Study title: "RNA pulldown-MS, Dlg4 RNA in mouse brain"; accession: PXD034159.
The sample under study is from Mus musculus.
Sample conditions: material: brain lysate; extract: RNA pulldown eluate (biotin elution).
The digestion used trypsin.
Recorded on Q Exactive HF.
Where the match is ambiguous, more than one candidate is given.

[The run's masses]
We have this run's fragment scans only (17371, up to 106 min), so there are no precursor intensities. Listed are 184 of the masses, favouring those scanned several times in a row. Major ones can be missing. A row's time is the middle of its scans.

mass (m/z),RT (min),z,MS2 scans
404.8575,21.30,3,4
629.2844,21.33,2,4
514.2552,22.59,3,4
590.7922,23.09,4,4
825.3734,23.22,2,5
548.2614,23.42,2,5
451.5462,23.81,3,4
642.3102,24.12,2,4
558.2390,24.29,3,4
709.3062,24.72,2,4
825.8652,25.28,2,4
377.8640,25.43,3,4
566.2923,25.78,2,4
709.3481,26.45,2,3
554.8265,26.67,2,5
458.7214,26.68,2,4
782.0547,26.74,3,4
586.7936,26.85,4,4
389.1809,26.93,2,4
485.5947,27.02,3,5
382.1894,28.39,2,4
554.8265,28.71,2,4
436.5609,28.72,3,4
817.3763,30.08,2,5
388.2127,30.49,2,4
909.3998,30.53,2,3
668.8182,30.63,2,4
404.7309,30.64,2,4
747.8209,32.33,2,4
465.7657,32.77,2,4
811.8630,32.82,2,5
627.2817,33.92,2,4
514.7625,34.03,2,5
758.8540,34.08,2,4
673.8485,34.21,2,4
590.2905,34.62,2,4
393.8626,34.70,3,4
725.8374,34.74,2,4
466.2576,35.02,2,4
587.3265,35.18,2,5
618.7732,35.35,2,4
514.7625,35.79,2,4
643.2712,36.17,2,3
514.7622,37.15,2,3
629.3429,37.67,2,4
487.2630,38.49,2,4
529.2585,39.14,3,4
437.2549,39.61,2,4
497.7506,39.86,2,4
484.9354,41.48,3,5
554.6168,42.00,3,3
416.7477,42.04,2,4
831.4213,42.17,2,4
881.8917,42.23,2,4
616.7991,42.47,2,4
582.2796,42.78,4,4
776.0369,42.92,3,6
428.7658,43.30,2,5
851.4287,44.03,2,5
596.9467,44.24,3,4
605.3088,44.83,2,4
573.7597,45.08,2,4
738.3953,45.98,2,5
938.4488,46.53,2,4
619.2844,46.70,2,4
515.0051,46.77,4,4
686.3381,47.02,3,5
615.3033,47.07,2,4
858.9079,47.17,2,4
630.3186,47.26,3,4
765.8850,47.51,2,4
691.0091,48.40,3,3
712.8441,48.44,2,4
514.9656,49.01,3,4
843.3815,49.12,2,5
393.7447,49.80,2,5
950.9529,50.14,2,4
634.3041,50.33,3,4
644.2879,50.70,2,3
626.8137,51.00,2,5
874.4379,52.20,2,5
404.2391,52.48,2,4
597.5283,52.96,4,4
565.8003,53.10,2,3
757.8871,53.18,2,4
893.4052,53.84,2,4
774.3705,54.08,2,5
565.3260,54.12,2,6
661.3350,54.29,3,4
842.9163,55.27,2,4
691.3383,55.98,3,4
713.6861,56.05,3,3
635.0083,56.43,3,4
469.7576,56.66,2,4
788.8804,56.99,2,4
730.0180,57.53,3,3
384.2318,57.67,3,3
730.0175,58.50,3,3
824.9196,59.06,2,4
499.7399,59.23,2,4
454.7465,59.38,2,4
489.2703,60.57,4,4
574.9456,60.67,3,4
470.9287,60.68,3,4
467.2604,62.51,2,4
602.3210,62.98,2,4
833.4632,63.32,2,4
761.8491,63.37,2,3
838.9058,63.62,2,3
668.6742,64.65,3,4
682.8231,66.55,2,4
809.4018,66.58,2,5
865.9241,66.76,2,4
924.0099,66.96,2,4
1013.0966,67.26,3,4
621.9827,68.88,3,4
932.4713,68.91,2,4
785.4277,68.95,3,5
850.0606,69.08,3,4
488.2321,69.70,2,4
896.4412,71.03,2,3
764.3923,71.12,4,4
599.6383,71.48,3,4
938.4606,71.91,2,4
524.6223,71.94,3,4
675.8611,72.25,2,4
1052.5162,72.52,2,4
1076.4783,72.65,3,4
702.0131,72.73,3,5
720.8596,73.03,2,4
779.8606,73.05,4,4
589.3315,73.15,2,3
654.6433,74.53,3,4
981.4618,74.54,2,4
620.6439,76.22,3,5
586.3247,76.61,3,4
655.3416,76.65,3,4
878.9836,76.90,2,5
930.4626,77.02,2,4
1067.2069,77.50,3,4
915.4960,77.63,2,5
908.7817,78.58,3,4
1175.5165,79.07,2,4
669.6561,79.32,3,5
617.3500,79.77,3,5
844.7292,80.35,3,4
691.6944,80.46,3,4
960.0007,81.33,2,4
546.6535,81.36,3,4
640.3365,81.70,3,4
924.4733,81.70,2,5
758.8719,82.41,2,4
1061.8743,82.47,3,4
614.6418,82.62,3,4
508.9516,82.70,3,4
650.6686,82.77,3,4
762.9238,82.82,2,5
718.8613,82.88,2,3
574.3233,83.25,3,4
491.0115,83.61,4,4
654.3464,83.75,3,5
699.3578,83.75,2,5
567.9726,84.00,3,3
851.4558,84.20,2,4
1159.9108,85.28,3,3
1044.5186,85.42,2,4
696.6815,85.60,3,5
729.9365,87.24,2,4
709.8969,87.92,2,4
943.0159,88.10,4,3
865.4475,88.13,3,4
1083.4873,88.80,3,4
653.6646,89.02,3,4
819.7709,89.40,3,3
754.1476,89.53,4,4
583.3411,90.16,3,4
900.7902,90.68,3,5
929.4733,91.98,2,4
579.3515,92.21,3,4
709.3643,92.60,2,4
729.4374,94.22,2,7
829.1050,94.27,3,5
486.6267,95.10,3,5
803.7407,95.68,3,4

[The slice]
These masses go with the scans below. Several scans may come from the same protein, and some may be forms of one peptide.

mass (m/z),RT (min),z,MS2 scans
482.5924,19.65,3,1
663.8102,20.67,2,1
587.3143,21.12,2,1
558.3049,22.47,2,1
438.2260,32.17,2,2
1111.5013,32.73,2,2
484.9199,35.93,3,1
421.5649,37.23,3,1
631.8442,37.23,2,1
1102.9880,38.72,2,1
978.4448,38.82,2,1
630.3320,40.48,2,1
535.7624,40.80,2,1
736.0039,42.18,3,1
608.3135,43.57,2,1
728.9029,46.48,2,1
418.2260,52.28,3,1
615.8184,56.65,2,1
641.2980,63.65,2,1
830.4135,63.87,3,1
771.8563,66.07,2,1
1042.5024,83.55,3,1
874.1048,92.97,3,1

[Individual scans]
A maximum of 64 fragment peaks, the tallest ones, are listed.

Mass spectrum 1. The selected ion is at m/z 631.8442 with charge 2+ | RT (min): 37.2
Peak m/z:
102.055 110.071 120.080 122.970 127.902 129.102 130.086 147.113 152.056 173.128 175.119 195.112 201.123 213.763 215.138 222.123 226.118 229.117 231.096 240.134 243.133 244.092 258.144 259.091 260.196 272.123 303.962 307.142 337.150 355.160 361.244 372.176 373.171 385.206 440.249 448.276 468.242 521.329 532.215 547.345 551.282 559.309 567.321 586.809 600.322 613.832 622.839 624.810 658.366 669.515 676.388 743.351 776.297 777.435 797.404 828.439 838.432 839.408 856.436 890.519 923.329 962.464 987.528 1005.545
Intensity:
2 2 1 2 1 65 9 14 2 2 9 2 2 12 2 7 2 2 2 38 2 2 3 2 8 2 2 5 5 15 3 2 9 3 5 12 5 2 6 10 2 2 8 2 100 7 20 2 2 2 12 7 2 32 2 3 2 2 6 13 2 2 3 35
Peak assignments: 102.055: a1 | 129.102: y1-H2O | 130.086: y1-NH3 | 147.113: y1 | 201.123: int DL-CO | 215.138: int LT | 229.117: int DL | 231.096: int TE | 240.134: b2-H2O | 258.144: b2 | 260.196: y2 | 355.160: b3-H2O | 361.244: y3 | 373.171: b3 | 448.276: y4 | 468.242: b4-H2O | 547.345: y5 | 567.321: y10 2+ | 622.839: p-H2O 2+ | 676.388: y6 | 777.435: y7 | 797.404: b7-H2O | 890.519: y8 | 987.528: y9-H2O | 1005.545: y9
Proposed sequence: EKDLTEVSTLK
Conf.: high
Other candidates: -

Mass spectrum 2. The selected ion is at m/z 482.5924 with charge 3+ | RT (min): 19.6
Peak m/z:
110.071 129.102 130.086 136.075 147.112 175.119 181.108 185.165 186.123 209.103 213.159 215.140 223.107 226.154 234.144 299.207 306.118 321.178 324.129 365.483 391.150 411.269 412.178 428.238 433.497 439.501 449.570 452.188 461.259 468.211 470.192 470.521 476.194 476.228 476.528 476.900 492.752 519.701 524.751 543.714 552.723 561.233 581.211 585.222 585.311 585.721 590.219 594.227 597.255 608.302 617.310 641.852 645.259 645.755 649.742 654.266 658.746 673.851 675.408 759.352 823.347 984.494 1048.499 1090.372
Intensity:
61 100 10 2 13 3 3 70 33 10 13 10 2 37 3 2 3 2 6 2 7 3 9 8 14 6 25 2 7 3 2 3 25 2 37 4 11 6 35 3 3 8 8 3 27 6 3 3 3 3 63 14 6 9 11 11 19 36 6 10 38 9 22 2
Peak assignments: 129.102: y1-H2O | 130.086: y1-NH3 | 147.112: y1 | 185.165: a2 | 213.159: b2 | 234.144: y2 | 299.207: int LGK | 321.178: y3 | 411.269: int GKPK | 412.178: y7 2+ | 449.570: y12 3+ | 461.259: p-CH4SO 3+ | 468.211: y4 | 476.228: y8 2+ | 492.752: y9-CH4SO 2+ | 524.751: y9 2+ | 585.311: y11-CH4SO 2+ | 597.255: y5 | 608.302: y11-H2O 2+ | 617.310: y11 2+ | 641.852: y12-CH4SO 2+ | 673.851: y12 2+ | 759.352: y7-CH4SO | 823.347: y7 | 984.494: y9-CH4SO | 1048.499: y9
Proposed sequence: VLGKPKPEEM(+15.99)SSK
Conf.: high
Other candidates: -

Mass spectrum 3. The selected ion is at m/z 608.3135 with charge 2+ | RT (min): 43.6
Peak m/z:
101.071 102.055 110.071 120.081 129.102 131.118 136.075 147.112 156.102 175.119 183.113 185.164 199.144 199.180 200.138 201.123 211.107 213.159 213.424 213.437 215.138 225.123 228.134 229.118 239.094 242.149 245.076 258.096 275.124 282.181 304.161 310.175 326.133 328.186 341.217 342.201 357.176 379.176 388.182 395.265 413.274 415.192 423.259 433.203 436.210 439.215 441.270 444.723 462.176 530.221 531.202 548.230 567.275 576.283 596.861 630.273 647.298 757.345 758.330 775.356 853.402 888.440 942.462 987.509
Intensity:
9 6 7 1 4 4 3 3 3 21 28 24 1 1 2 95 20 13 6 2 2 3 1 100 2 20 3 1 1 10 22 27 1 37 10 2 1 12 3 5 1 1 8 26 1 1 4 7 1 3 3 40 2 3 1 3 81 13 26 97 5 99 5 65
Peak assignments: 101.071: imm(Q) | 102.055: a1 | 175.119: y1 | 185.164: int VL-CO | 199.144: int VV | 200.138: int QV-CO | 201.123: a2 | 211.107: b2-H2O | 213.159: int VL | 228.134: int QV | 229.118: b2 | 242.149: int LQ | 245.076: int DE | 304.161: y2 | 310.175: b3-H2O | 328.186: b3 | 341.217: int VLQ | 379.176: y6-H2O 2+ | 388.182: y6 2+ | 413.274: a4 | 415.192: y3-H2O | 423.259: b4-H2O | 433.203: y3 | 436.210: y7-NH3 2+ | 441.270: b4 | 444.723: y7 2+ | 530.221: y4-H2O | 531.202: y4-NH3 | 548.230: y4 | 630.273: y5-NH3 | 647.298: y5 | 757.345: y6-H2O | 758.330: y6-NH3 | 775.356: y6 | 888.440: y7 | 987.509: y8
Proposed sequence: EVVLQVDEER
Conf.: high
Other candidates: -

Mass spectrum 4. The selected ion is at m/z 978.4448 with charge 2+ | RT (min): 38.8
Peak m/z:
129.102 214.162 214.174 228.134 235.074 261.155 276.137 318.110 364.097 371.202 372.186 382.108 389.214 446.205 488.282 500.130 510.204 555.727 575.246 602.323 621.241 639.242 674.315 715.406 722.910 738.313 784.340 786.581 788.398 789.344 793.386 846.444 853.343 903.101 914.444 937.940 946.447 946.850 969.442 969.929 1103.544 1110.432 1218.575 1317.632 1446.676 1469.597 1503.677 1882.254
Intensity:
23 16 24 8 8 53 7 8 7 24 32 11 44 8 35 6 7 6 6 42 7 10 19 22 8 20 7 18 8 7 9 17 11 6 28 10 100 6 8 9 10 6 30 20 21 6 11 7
Peak assignments: 129.102: y1-H2O | 228.134: int LN | 235.074: b2 | 261.155: y2 | 276.137: int M(+15.99)K | 318.110: b3-CH4SO | 364.097: b3-H2O | 371.202: y3-H2O | 372.186: y3-NH3 | 382.108: b3 | 389.214: y3 | 446.205: b4-CH4SO | 488.282: y4 | 510.204: b4 | 555.727: b9 2+ | 575.246: b5-CH4SO | 602.323: y5 | 621.241: b10 2+ | 639.242: b5 | 674.315: b6-CH4SO | 715.406: y6 | 738.313: b6 | 784.340: b13 2+ | 789.344: b7-CH4SO | 846.444: y7 | 853.343: b7 | 946.447: p-CH4SO 2+ | 969.442: p-H2O 2+ | 969.929: p-NH3 2+ | 1103.544: y9 | 1110.432: b9 | 1218.575: y10 | 1317.632: y11 | 1446.676: y12 | 1503.677: b13-CH4SO
Proposed sequence: M(+15.99)SM(+15.99)KEVDEQMLNVQNK
Conf.: high
Other candidates: -

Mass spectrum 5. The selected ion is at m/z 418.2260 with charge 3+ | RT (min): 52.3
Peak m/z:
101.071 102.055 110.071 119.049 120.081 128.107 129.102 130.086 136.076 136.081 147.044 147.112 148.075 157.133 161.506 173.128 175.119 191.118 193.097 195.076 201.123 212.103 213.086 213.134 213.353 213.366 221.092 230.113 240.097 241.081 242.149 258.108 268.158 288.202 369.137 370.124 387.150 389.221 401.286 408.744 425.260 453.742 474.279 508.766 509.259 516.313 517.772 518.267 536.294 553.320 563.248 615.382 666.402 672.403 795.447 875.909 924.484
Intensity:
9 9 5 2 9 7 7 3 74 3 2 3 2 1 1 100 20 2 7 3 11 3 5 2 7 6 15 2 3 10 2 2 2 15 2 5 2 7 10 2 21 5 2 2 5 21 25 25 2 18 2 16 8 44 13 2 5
Peak assignments: 101.071: imm(Q) | 102.055: imm(E) | 110.071: imm(H) | 173.128: a2 | 175.119: y1 | 201.123: b2 | 213.134: y3 2+ | 230.113: int QE-CO | 240.097: int QE-H2O | 242.149: int IQ | 258.108: int QE | 288.202: y2 | 369.137: int QEE-H2O | 387.150: int QEE | 389.221: y6-H2O 2+ | 425.260: y3 | 453.742: y7-H2O 2+ | 517.772: y8-H2O 2+ | 518.267: y8-NH3 2+ | 536.294: y4-NH3 | 553.320: y4 | 666.402: y5 | 795.447: y6 | 924.484: y7
Proposed sequence: SIQEELQHLR
Conf.: high
Other candidates: -

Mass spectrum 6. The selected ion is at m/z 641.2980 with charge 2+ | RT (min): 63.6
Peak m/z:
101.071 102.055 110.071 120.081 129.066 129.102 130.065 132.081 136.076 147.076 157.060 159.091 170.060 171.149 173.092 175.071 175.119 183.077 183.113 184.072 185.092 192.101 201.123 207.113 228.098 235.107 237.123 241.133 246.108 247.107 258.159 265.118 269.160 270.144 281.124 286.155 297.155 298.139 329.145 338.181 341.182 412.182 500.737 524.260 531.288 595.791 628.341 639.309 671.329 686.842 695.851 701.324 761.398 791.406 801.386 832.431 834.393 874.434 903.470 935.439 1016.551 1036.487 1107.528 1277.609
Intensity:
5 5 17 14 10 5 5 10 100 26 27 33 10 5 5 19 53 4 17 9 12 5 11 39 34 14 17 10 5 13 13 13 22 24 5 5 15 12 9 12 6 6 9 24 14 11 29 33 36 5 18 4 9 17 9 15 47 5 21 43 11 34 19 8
Peak assignments: 120.081: imm(F) | 136.076: imm(Y) | 147.076: a2 | 157.060: b2-H2O | 159.091: imm(W) | 173.092: int AT | 175.071: b2 | 175.119: y1 | 228.098: b3-H2O | 246.108: b3 | 329.145: b4-H2O | 338.181: y2 | 524.260: y3 | 671.329: y4 | 834.393: y5 | 935.439: y6 | 1036.487: y7 | 1107.528: y8
Proposed sequence: SSATTYFWYR
Conf.: high
Other candidates: -
Apparently also in the isolation window: YTLAAQDLVMR, charge 2, m/z 640.84; its peaks: 265.118: b2 | 761.398: y6 | 832.431: y7 | 903.470: y8 | 1016.551: y9

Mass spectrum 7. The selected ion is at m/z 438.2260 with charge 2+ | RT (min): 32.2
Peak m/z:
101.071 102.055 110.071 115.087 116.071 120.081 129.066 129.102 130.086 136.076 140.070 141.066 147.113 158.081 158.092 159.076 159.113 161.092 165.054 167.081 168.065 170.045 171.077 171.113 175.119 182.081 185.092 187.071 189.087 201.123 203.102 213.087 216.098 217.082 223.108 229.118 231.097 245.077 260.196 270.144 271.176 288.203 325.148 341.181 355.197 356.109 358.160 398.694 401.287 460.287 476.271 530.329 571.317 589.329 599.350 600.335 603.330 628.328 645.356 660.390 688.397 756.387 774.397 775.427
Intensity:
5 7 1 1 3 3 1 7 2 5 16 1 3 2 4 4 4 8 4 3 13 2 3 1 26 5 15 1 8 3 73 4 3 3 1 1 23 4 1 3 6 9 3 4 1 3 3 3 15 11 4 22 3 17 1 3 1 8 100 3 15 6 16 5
Peak assignments: 102.055: imm(E) | 158.092: y1-NH3 | 175.119: y1 | 201.123: int DI-CO | 203.102: a2 | 213.087: b2-H2O | 217.082: int ED-CO | 229.118: int DI | 231.097: b2 | 245.077: int ED | 271.176: y2-NH3 | 288.203: y2 | 358.160: int EDI | 401.287: y3 | 628.328: y5-NH3 | 645.356: y5 | 756.387: y6-H2O | 774.397: y6
Proposed sequence: TEEDILR
Conf.: fairly high
Other candidates: -
Apparently also in the isolation window: TSVETALR, charge 2, m/z 438.74; its peaks: 189.087: b2 | 460.287: y4 | 589.329: y5 | 688.397: y6 | 775.427: y7

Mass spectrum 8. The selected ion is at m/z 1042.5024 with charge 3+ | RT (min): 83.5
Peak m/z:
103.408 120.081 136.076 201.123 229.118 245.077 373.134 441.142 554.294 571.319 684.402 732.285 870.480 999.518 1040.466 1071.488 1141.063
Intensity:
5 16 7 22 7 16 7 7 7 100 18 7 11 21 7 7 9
Peak assignments: -
Proposed sequence: no peptide assigned

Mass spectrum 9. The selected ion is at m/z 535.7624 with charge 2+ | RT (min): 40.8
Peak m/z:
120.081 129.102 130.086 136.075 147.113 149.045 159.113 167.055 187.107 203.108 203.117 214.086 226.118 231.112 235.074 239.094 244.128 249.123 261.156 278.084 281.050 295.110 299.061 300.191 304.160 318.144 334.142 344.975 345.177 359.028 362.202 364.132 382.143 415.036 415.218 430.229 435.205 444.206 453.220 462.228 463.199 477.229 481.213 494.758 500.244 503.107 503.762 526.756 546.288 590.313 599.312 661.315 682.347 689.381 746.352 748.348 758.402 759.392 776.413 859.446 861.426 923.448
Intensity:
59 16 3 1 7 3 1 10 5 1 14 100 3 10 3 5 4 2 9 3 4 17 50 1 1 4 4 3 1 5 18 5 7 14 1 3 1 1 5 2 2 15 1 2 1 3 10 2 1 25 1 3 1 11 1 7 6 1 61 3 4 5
Peak assignments: 120.081: imm(F) | 129.102: y1-H2O | 130.086: y1-NH3 | 147.113: y1 | 159.113: int SV-CO | 187.107: int SV | 231.112: b2-CH4SO | 235.074: int M(+15.99)S | 244.128: y2-NH3 | 261.156: y2 | 295.110: b2 | 300.191: int SVL | 318.144: b3-CH4SO | 334.142: int M(+15.99)SV | 345.177: y3-NH3 | 362.202: y3 | 364.132: b3-H2O | 382.143: b3 | 415.218: int SVLD | 430.229: y8-CH4SO 2+ | 444.206: int LDTN | 453.220: y8-H2O 2+ | 462.228: y8 2+ | 463.199: b4-H2O | 477.229: y4 | 481.213: b4 | 503.762: p-CH4SO 2+ | 526.756: p-H2O 2+ | 590.313: y5 | 689.381: y6 | 758.402: y7-H2O | 759.392: y7-NH3 | 776.413: y7 | 859.446: y8-CH4SO | 923.448: y8
Proposed sequence: FM(+15.99)SVLDTNK
Conf.: high
Other candidates: -
Apparently also in the isolation window: NKQEVM(+15.99)ISDLEER, charge 3, m/z 536.26; its peaks: 304.160: y2 | 500.244: b4 | 546.288: y4 | 599.312: b5 | 661.315: y5 | 746.352: b6 | 748.348: y6 | 861.426: y7

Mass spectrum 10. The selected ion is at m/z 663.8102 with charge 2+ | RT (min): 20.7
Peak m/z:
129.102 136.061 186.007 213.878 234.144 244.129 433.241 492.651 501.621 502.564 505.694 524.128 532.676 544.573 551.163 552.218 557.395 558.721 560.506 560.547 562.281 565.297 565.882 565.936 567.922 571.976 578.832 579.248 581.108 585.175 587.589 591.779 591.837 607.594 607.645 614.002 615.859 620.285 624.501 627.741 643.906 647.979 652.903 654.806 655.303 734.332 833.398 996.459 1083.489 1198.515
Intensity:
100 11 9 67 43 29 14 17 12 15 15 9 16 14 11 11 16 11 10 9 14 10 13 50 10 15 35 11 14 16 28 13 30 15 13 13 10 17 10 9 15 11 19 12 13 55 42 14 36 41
Peak assignments: 129.102: y1-H2O | 234.144: y2 | 244.129: b2 | 654.806: p-H2O 2+ | 655.303: p-NH3 2+ | 996.459: y10 | 1083.489: y11 | 1198.515: y12
Proposed sequence: KDSEPGSSASFSK
Conf.: fairly high
Other candidates: -

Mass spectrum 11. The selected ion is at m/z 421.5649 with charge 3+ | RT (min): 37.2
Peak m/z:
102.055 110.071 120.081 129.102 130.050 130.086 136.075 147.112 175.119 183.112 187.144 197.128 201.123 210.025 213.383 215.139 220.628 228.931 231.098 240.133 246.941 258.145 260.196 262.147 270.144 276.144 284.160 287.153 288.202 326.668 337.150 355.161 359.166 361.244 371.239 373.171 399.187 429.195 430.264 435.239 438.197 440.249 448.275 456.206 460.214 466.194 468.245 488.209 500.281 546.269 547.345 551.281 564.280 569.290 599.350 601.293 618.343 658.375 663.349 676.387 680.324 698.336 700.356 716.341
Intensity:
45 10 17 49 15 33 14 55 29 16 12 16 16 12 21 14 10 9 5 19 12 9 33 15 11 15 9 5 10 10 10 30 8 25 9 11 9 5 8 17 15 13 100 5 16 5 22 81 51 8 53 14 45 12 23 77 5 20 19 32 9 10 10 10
The same neutral mass as scan 1, in a different charge state and at about the same time. Shared peaks include scan 1's b2, b3, y1, y2, y3, y4, y5 and y6.
Peak assignments: 102.055: a1 | 129.102: y1-H2O | 130.086: y1-NH3 | 147.112: y1 | 240.133: b2-H2O | 258.145: b2 | 260.196: y2 | 355.161: b3-H2O | 361.244: y3 | 373.171: b3 | 430.264: y4-H2O | 448.275: y4 | 468.245: b4-H2O | 547.345: y5 | 569.290: b5-H2O | 658.375: y6-H2O | 676.387: y6 | 698.336: b6-H2O | 716.341: b6
Proposed sequence: EKDLTEVSTLK
Conf.: high
Other candidates: -
Apparently also in the isolation window: SRDEIVEM(+15.99)IR, charge 3, m/z 421.88; its peaks: 175.119: y1 | 288.202: y2 | 359.166: b3 | 435.239: y3 | 488.209: b4 | 564.280: y4 | 601.293: b5 | 663.349: y5 | 700.356: b6

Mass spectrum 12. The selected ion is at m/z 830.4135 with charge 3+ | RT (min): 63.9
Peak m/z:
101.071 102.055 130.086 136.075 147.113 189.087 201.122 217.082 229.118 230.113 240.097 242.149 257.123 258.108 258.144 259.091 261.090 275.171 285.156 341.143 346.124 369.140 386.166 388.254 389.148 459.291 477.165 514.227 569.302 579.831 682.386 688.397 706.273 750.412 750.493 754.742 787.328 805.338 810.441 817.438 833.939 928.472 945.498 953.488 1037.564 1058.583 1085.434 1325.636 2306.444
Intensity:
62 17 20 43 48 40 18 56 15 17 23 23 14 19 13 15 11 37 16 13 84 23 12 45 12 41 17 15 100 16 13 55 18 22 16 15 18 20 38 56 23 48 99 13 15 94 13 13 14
Peak assignments: 101.071: imm(Q) | 102.055: imm(E) | 130.086: y1-NH3 | 147.113: y1 | 189.087: a2 | 201.122: int TV | 217.082: b2 | 230.113: int QT | 240.097: int QE-H2O | 242.149: int QI | 257.123: int QQ | 258.108: int QE | 258.144: y2-NH3 | 259.091: int EE | 261.090: int EM | 275.171: y2 | 346.124: b3 | 386.166: int QQE | 388.254: y3 | 389.148: int EMQ | 459.291: y4 | 477.165: b4 | 514.227: int QQEQ | 688.397: y6 | 706.273: b6 | 787.328: b7-H2O | 805.338: b7 | 817.438: y7 | 833.939: y14-H2O 2+ | 928.472: y8-NH3 | 945.498: y8 | 1058.583: y9
Proposed sequence: SEEMQTVQQEQILQETQALQK
Conf.: high
Other candidates: -

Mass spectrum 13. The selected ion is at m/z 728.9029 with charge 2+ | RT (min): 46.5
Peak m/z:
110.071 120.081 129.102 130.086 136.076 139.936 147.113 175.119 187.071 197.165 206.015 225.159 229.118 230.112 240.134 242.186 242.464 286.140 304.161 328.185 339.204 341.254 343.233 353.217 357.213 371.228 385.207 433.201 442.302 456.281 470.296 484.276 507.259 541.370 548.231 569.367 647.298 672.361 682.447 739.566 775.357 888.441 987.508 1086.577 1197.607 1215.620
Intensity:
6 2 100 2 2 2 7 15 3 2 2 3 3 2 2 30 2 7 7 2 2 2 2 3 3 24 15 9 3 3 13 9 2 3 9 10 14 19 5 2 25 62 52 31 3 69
Relative to scan 3, this peptide measures about 241.18 Da heavier. The peaks in common include that scan's y1, y2, y3, y4, y5, y6, y7 and y8. Moved by the same mass: that scan's b2 to 470.296 (b4 here), b3 to 569.367 (b5 here), b4 to 682.447 (b6 here).
Peak assignments: 175.119: y1 | 225.159: b2-NH3 | 229.118: int EV | 242.186: b2 | 304.161: y2 | 328.185: int EVV | 339.204: int KEV-H2O | 343.233: a3 | 353.217: b3-H2O | 357.213: int KEV | 371.228: b3 | 433.201: y3 | 442.302: a4 | 456.281: int KEVV | 470.296: b4 | 541.370: a5 | 548.231: y4 | 569.367: b5 | 647.298: y5 | 672.361: y11 2+ | 682.447: b6 | 775.357: y6 | 888.441: y7 | 987.508: y8 | 1086.577: y9 | 1197.607: y10-H2O | 1215.620: y10
Proposed sequence: LKEVVLQVDEER
Conf.: high
Other candidates: -

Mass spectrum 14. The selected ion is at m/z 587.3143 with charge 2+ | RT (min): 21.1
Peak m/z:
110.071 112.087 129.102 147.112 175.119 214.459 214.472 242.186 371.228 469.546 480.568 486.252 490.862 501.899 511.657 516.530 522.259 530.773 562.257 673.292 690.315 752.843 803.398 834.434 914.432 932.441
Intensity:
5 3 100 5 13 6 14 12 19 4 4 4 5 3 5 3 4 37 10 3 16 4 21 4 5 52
Peak assignments: 112.087: imm(R-NH3) | 175.119: y1 | 242.186: b2 | 371.228: b3 | 522.259: y9-NH3 2+ | 530.773: y9 2+ | 562.257: y5 | 673.292: y6-NH3 | 690.315: y6 | 803.398: y7 | 914.432: y8-H2O | 932.441: y8
Proposed sequence: IKEIQNTGDR
Conf.: high
Other candidates: -

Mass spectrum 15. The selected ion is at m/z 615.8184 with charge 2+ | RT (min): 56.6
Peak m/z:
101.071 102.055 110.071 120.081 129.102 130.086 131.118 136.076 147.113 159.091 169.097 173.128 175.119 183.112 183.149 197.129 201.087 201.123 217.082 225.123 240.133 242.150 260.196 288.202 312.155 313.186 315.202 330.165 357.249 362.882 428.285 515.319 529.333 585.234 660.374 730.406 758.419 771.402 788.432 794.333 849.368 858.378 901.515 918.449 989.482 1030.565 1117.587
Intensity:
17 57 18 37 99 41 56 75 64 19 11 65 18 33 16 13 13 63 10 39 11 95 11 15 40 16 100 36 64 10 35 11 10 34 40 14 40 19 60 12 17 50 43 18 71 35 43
Peak assignments: 101.071: imm(Q) | 129.102: y1-H2O | 130.086: y1-NH3 | 147.113: y1 | 159.091: imm(W) | 201.123: y2-NH3 | 225.123: b2-NH3 | 242.150: b2 | 313.186: b3 | 315.202: y3 | 428.285: y4 | 515.319: y5 | 758.419: y7 | 918.449: y8 | 989.482: y9
Proposed sequence: LQAC(+57.02)GWSLPAK
Conf.: high
Other candidates: -
Apparently also in the isolation window: ISEIQMTAPLK, charge 2, m/z 615.84; its peaks: 260.196: y2 | 330.165: b3 | 357.249: y3 | 529.333: y5 | 660.374: y6 | 788.432: y7 | 901.515: y8 | 1030.565: y9 | 1117.587: y10

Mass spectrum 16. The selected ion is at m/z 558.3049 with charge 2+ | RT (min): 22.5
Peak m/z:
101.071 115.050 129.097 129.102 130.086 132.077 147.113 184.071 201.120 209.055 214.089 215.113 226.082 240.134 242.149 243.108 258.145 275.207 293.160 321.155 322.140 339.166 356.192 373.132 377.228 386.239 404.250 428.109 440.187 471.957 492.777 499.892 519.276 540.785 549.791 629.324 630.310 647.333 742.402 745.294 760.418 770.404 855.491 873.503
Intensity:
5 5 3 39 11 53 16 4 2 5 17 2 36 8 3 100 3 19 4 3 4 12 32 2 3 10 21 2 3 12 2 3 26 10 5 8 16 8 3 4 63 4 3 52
Peak assignments: 101.071: imm(Q) | 129.102: y1-H2O | 130.086: y1-NH3 | 147.113: y1 | 215.113: a2 | 226.082: b2-NH3 | 240.134: int VAS-H2O | 242.149: int QL | 243.108: b2 | 258.145: int VAS | 339.166: b3-NH3 | 356.192: b3 | 386.239: y4-H2O | 404.250: y4 | 549.791: p-NH3 2+ | 742.402: y7-H2O | 760.418: y7 | 855.491: y8-H2O | 873.503: y8
Proposed sequence: NQLENLVASK
Conf.: low
Other candidates: -

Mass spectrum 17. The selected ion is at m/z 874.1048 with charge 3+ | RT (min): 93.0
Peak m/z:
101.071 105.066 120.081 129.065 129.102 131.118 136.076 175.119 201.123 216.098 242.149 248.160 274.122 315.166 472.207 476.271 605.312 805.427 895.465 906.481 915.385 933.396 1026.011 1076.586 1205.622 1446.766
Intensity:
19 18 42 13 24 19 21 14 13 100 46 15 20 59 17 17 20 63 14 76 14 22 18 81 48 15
Peak assignments: 101.071: imm(Q) | 129.102: y1-H2O | 201.123: int SI | 216.098: b2 | 242.149: int LQ | 248.160: y2 | 315.166: b3 | 476.271: y4 | 605.312: y5 | 805.427: y7 | 906.481: y8 | 915.385: b9-H2O | 933.396: b9 | 1076.586: y10 | 1205.622: y11 | 1446.766: y13
Proposed sequence: SQVMDEATALQLQEGLTSIEEVTK
Conf.: fairly high
Other candidates: -

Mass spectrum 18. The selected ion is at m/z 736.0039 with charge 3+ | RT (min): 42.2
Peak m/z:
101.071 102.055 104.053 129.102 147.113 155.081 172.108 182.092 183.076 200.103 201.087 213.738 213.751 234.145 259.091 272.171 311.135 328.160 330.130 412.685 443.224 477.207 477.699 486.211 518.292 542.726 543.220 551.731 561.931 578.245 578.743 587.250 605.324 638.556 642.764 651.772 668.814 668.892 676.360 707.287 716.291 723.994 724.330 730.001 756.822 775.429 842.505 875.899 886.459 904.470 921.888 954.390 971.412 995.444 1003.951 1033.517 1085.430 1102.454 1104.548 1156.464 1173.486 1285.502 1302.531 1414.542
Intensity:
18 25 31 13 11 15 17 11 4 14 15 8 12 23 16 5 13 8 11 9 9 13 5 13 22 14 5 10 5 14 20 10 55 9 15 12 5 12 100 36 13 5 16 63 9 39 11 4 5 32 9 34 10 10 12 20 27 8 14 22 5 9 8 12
Peak assignments: 101.071: a1 | 102.055: imm(E) | 104.053: imm(M) | 129.102: y1-H2O | 147.113: y1 | 172.108: a2 | 182.092: b2-H2O | 183.076: b2-NH3 | 200.103: b2 | 201.087: int AE | 234.145: y2 | 259.091: int EE | 311.135: b3-NH3 | 328.160: b3 | 330.130: int AEE | 412.685: b7-H2O 2+ | 477.207: b8-H2O 2+ | 477.699: b8-NH3 2+ | 486.211: b8 2+ | 518.292: y5 | 542.726: b9-H2O 2+ | 543.220: b9-NH3 2+ | 551.731: b9 2+ | 578.245: b10-H2O 2+ | 578.743: b10-NH3 2+ | 587.250: b10 2+ | 605.324: y6 | 642.764: b11-H2O 2+ | 651.772: b11 2+ | 676.360: y7 | 707.287: b12-H2O 2+ | 716.291: b12 2+ | 730.001: p-H2O 3+ | 756.822: b13-H2O 2+ | 775.429: y8 | 875.899: y16 2+ | 886.459: y9-H2O | 904.470: y9 | 921.888: b17-NH3 2+ | 954.390: b8-NH3 | 971.412: b8 | 995.444: y18-NH3 2+ | 1003.951: y18 2+ | 1033.517: y10 | 1085.430: b9-NH3 | 1102.454: b9 | 1104.548: y11 | 1156.464: b10-NH3 | 1173.486: b10 | 1285.502: b11-NH3 | 1302.531: b11 | 1414.542: b12-NH3
Proposed sequence: QAQQDRDEMAEEVASGNLSK
Conf.: high
Other candidates: -

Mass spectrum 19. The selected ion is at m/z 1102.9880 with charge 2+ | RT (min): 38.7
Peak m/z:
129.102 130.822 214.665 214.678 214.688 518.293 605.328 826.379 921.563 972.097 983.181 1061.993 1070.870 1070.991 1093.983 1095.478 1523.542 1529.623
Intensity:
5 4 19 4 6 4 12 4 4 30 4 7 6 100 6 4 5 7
Peak assignments: 129.102: y1-H2O | 518.293: y5 | 605.328: y6 | 826.379: y15 2+ | 1070.991: p-CH4SO 2+ | 1093.983: p-H2O 2+ | 1529.623: b13
Proposed sequence: (-17.03)-QAQQDRDEM(+15.99)AEEVASGNLSK
Conf.: low
Other candidates: -

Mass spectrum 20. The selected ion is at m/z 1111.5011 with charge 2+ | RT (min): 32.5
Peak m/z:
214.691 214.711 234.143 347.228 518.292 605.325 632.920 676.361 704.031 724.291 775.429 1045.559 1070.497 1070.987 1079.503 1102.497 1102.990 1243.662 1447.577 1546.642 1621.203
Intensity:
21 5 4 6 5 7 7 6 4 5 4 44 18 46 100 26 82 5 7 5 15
Against scan 18, this peptide measures about 16.00 Da heavier. Shared peaks include that scan's y2, y5, y6, y7 and y8. Moved by the same mass, divided by the ion's charge: scan 18's b12 2+ to 724.291.
Peak assignments: 234.143: y2 | 347.228: y3 | 518.292: y5 | 605.325: y6 | 676.361: y7 | 724.291: b12 2+ | 775.429: y8 | 1079.503: p-CH4SO 2+ | 1102.497: p-H2O 2+ | 1102.990: p-NH3 2+ | 1447.577: b12 | 1546.642: b13
Proposed sequence: QAQQDRDEM(+15.99)AEEVASGNLSK
Conf.: fairly high
Other candidates: -

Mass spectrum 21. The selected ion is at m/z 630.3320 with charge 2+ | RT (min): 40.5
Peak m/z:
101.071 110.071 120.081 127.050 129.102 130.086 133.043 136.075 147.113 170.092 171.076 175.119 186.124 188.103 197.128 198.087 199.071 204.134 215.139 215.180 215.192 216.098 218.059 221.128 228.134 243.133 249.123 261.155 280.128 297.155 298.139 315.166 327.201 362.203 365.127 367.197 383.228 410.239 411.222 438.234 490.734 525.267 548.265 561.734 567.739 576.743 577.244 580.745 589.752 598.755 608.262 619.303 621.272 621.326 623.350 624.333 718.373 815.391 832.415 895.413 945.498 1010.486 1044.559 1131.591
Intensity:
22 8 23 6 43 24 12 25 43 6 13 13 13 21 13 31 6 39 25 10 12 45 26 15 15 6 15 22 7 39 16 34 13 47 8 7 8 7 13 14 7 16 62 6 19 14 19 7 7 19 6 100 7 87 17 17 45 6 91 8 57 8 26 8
Peak assignments: 101.071: a1 | 129.102: y1-H2O | 130.086: y1-NH3 | 147.113: y1 | 186.124: y2-H2O | 188.103: a2 | 198.087: b2-H2O | 199.071: b2-NH3 | 204.134: y2 | 216.098: b2 | 228.134: int LN | 261.155: y3 | 297.155: b3-H2O | 298.139: b3-NH3 | 315.166: b3 | 327.201: int VLN | 362.203: y4 | 410.239: b4-H2O | 411.222: b4-NH3 | 525.267: b5-NH3 | 548.265: y6 | 619.303: y7 | 621.326: p-H2O 2+ | 623.350: b6-H2O | 624.333: b6-NH3 | 718.373: y8 | 815.391: y9-NH3 | 832.415: y9 | 945.498: y10 | 1044.559: y11 | 1131.591: y12
Proposed sequence: QSVLNVAGETGGK
Conf.: high
Other candidates: -

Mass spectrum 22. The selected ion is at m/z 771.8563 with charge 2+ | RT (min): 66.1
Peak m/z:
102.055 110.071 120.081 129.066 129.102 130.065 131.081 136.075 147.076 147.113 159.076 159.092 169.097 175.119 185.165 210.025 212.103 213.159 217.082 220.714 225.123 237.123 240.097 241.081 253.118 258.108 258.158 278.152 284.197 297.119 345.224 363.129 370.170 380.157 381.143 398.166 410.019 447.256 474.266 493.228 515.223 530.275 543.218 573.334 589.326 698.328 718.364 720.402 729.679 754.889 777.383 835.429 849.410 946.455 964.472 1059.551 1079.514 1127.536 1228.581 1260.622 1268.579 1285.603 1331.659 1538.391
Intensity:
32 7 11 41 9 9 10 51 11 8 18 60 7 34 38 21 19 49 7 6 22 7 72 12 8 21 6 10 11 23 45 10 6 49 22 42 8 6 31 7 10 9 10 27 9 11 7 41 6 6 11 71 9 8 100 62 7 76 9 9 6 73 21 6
Peak assignments: 102.055: a1 | 120.081: imm(F) | 131.081: int GT-CO | 136.075: imm(Y) | 159.076: int GT | 175.119: y1 | 240.097: b2-H2O | 241.081: b2-NH3 | 258.108: b2 | 297.119: b3-H2O | 345.224: y3 | 398.166: b4-H2O | 474.266: y4 | 573.334: y5 | 698.328: y12-H2O 2+ | 720.402: y6 | 835.429: y7 | 946.455: y8-H2O | 964.472: y8 | 1127.536: y9 | 1228.581: y10 | 1268.579: y11-NH3 | 1285.603: y11
Proposed sequence: EQGTYEDFVEGLR
Conf.: high
Other candidates: -

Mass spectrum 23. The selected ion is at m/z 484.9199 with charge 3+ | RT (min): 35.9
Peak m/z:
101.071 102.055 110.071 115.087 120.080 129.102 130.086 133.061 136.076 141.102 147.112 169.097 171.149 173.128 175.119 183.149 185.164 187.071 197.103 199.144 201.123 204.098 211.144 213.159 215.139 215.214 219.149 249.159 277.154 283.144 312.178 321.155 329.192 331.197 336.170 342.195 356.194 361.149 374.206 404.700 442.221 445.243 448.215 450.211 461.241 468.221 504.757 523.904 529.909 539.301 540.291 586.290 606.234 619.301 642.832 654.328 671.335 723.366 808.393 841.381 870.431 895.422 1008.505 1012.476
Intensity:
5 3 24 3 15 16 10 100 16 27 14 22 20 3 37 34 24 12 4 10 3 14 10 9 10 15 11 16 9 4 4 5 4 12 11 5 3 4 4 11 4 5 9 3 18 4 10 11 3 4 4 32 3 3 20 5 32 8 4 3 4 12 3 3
Peak assignments: 102.055: imm(E) | 110.071: imm(H) | 129.102: y1-H2O | 130.086: y1-NH3 | 136.076: imm(Y) | 141.102: a2 | 147.112: y1 | 169.097: b2 | 331.197: y3 | 336.170: y6 2+ | 374.206: int PIY | 404.700: y7 2+ | 445.243: b4 | 448.215: y8 2+ | 461.241: y12 3+ | 504.757: b9 2+ | 586.290: y10 2+ | 642.832: y11 2+ | 671.335: y6 | 808.393: y7 | 895.422: y8 | 1008.505: b9
Proposed sequence: APIYISHPENPSK
Conf.: high
Other candidates: -

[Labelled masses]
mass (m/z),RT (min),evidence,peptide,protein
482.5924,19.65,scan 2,VLGKPKPEEM(+15.99)SSK,Myl4
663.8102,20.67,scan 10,KDSEPGSSASFSK,Rngtt
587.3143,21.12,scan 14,IKEIQNTGDR,Plec
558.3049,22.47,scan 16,NQLENLVASK (uncertain),-
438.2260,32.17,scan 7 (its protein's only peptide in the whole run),TEEDILR,Ap1ar (rests on one peptide)
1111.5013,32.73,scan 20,QAQQDRDEM(+15.99)AEEVASGNLSK,Myh14
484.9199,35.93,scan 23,APIYISHPENPSK,Camsap3
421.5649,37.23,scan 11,EKDLTEVSTLK,Appl2
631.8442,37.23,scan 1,EKDLTEVSTLK,Appl2
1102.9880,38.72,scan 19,(-17.03)-QAQQDRDEM(+15.99)AEEVASGNLSK (uncertain),"Myh14, if the peptide is right"
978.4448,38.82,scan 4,M(+15.99)SM(+15.99)KEVDEQMLNVQNK,Tubb2a (or a close relative)
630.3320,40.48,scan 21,QSVLNVAGETGGK,Slc6a17
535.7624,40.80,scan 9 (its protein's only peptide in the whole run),FM(+15.99)SVLDTNK,S100a3 (rests on one peptide)
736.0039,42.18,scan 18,QAQQDRDEMAEEVASGNLSK,Myh14
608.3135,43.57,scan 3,EVVLQVDEER,Myh14
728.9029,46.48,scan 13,LKEVVLQVDEER,Myh14
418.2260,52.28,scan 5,SIQEELQHLR,Plec
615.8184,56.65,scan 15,LQAC(+57.02)GWSLPAK,Mapk8ip3
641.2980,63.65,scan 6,SSATTYFWYR,Slc6a17
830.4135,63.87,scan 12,SEEMQTVQQEQILQETQALQK,Plec
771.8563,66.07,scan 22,EQGTYEDFVEGLR,Myl4
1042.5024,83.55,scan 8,not assigned,-
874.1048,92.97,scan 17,SQVMDEATALQLQEGLTSIEEVTK,Plec

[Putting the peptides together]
- Scans 2 and 22: 2 peptides of Myosin light chain 4 (Myl4, P09541). These scans cover residues 93-105 and 124-136 of its 193 residues.
- Scans 3, 13, 18 and 20: 3 peptides of Myosin-14 (Myh14, Q6URW6). These scans cover residues 1726-1745 and 1872-1883 of its 2000 residues. Scan 19 may belong here too.
- Scans 5, 12, 14 and 17: 4 peptides of Plectin (Plec, Q9QXS1). These scans cover residues 817-826, 1562-1571, 2618-2638 and 4044-4067 of its 4691 residues.
- Scans 6 and 21: 2 peptides of Sodium-dependent neutral amino acid transporter SLC6A17 (Slc6a17, Q8BJI1). These scans cover residues 35-47 and 199-208 of its 727 residues.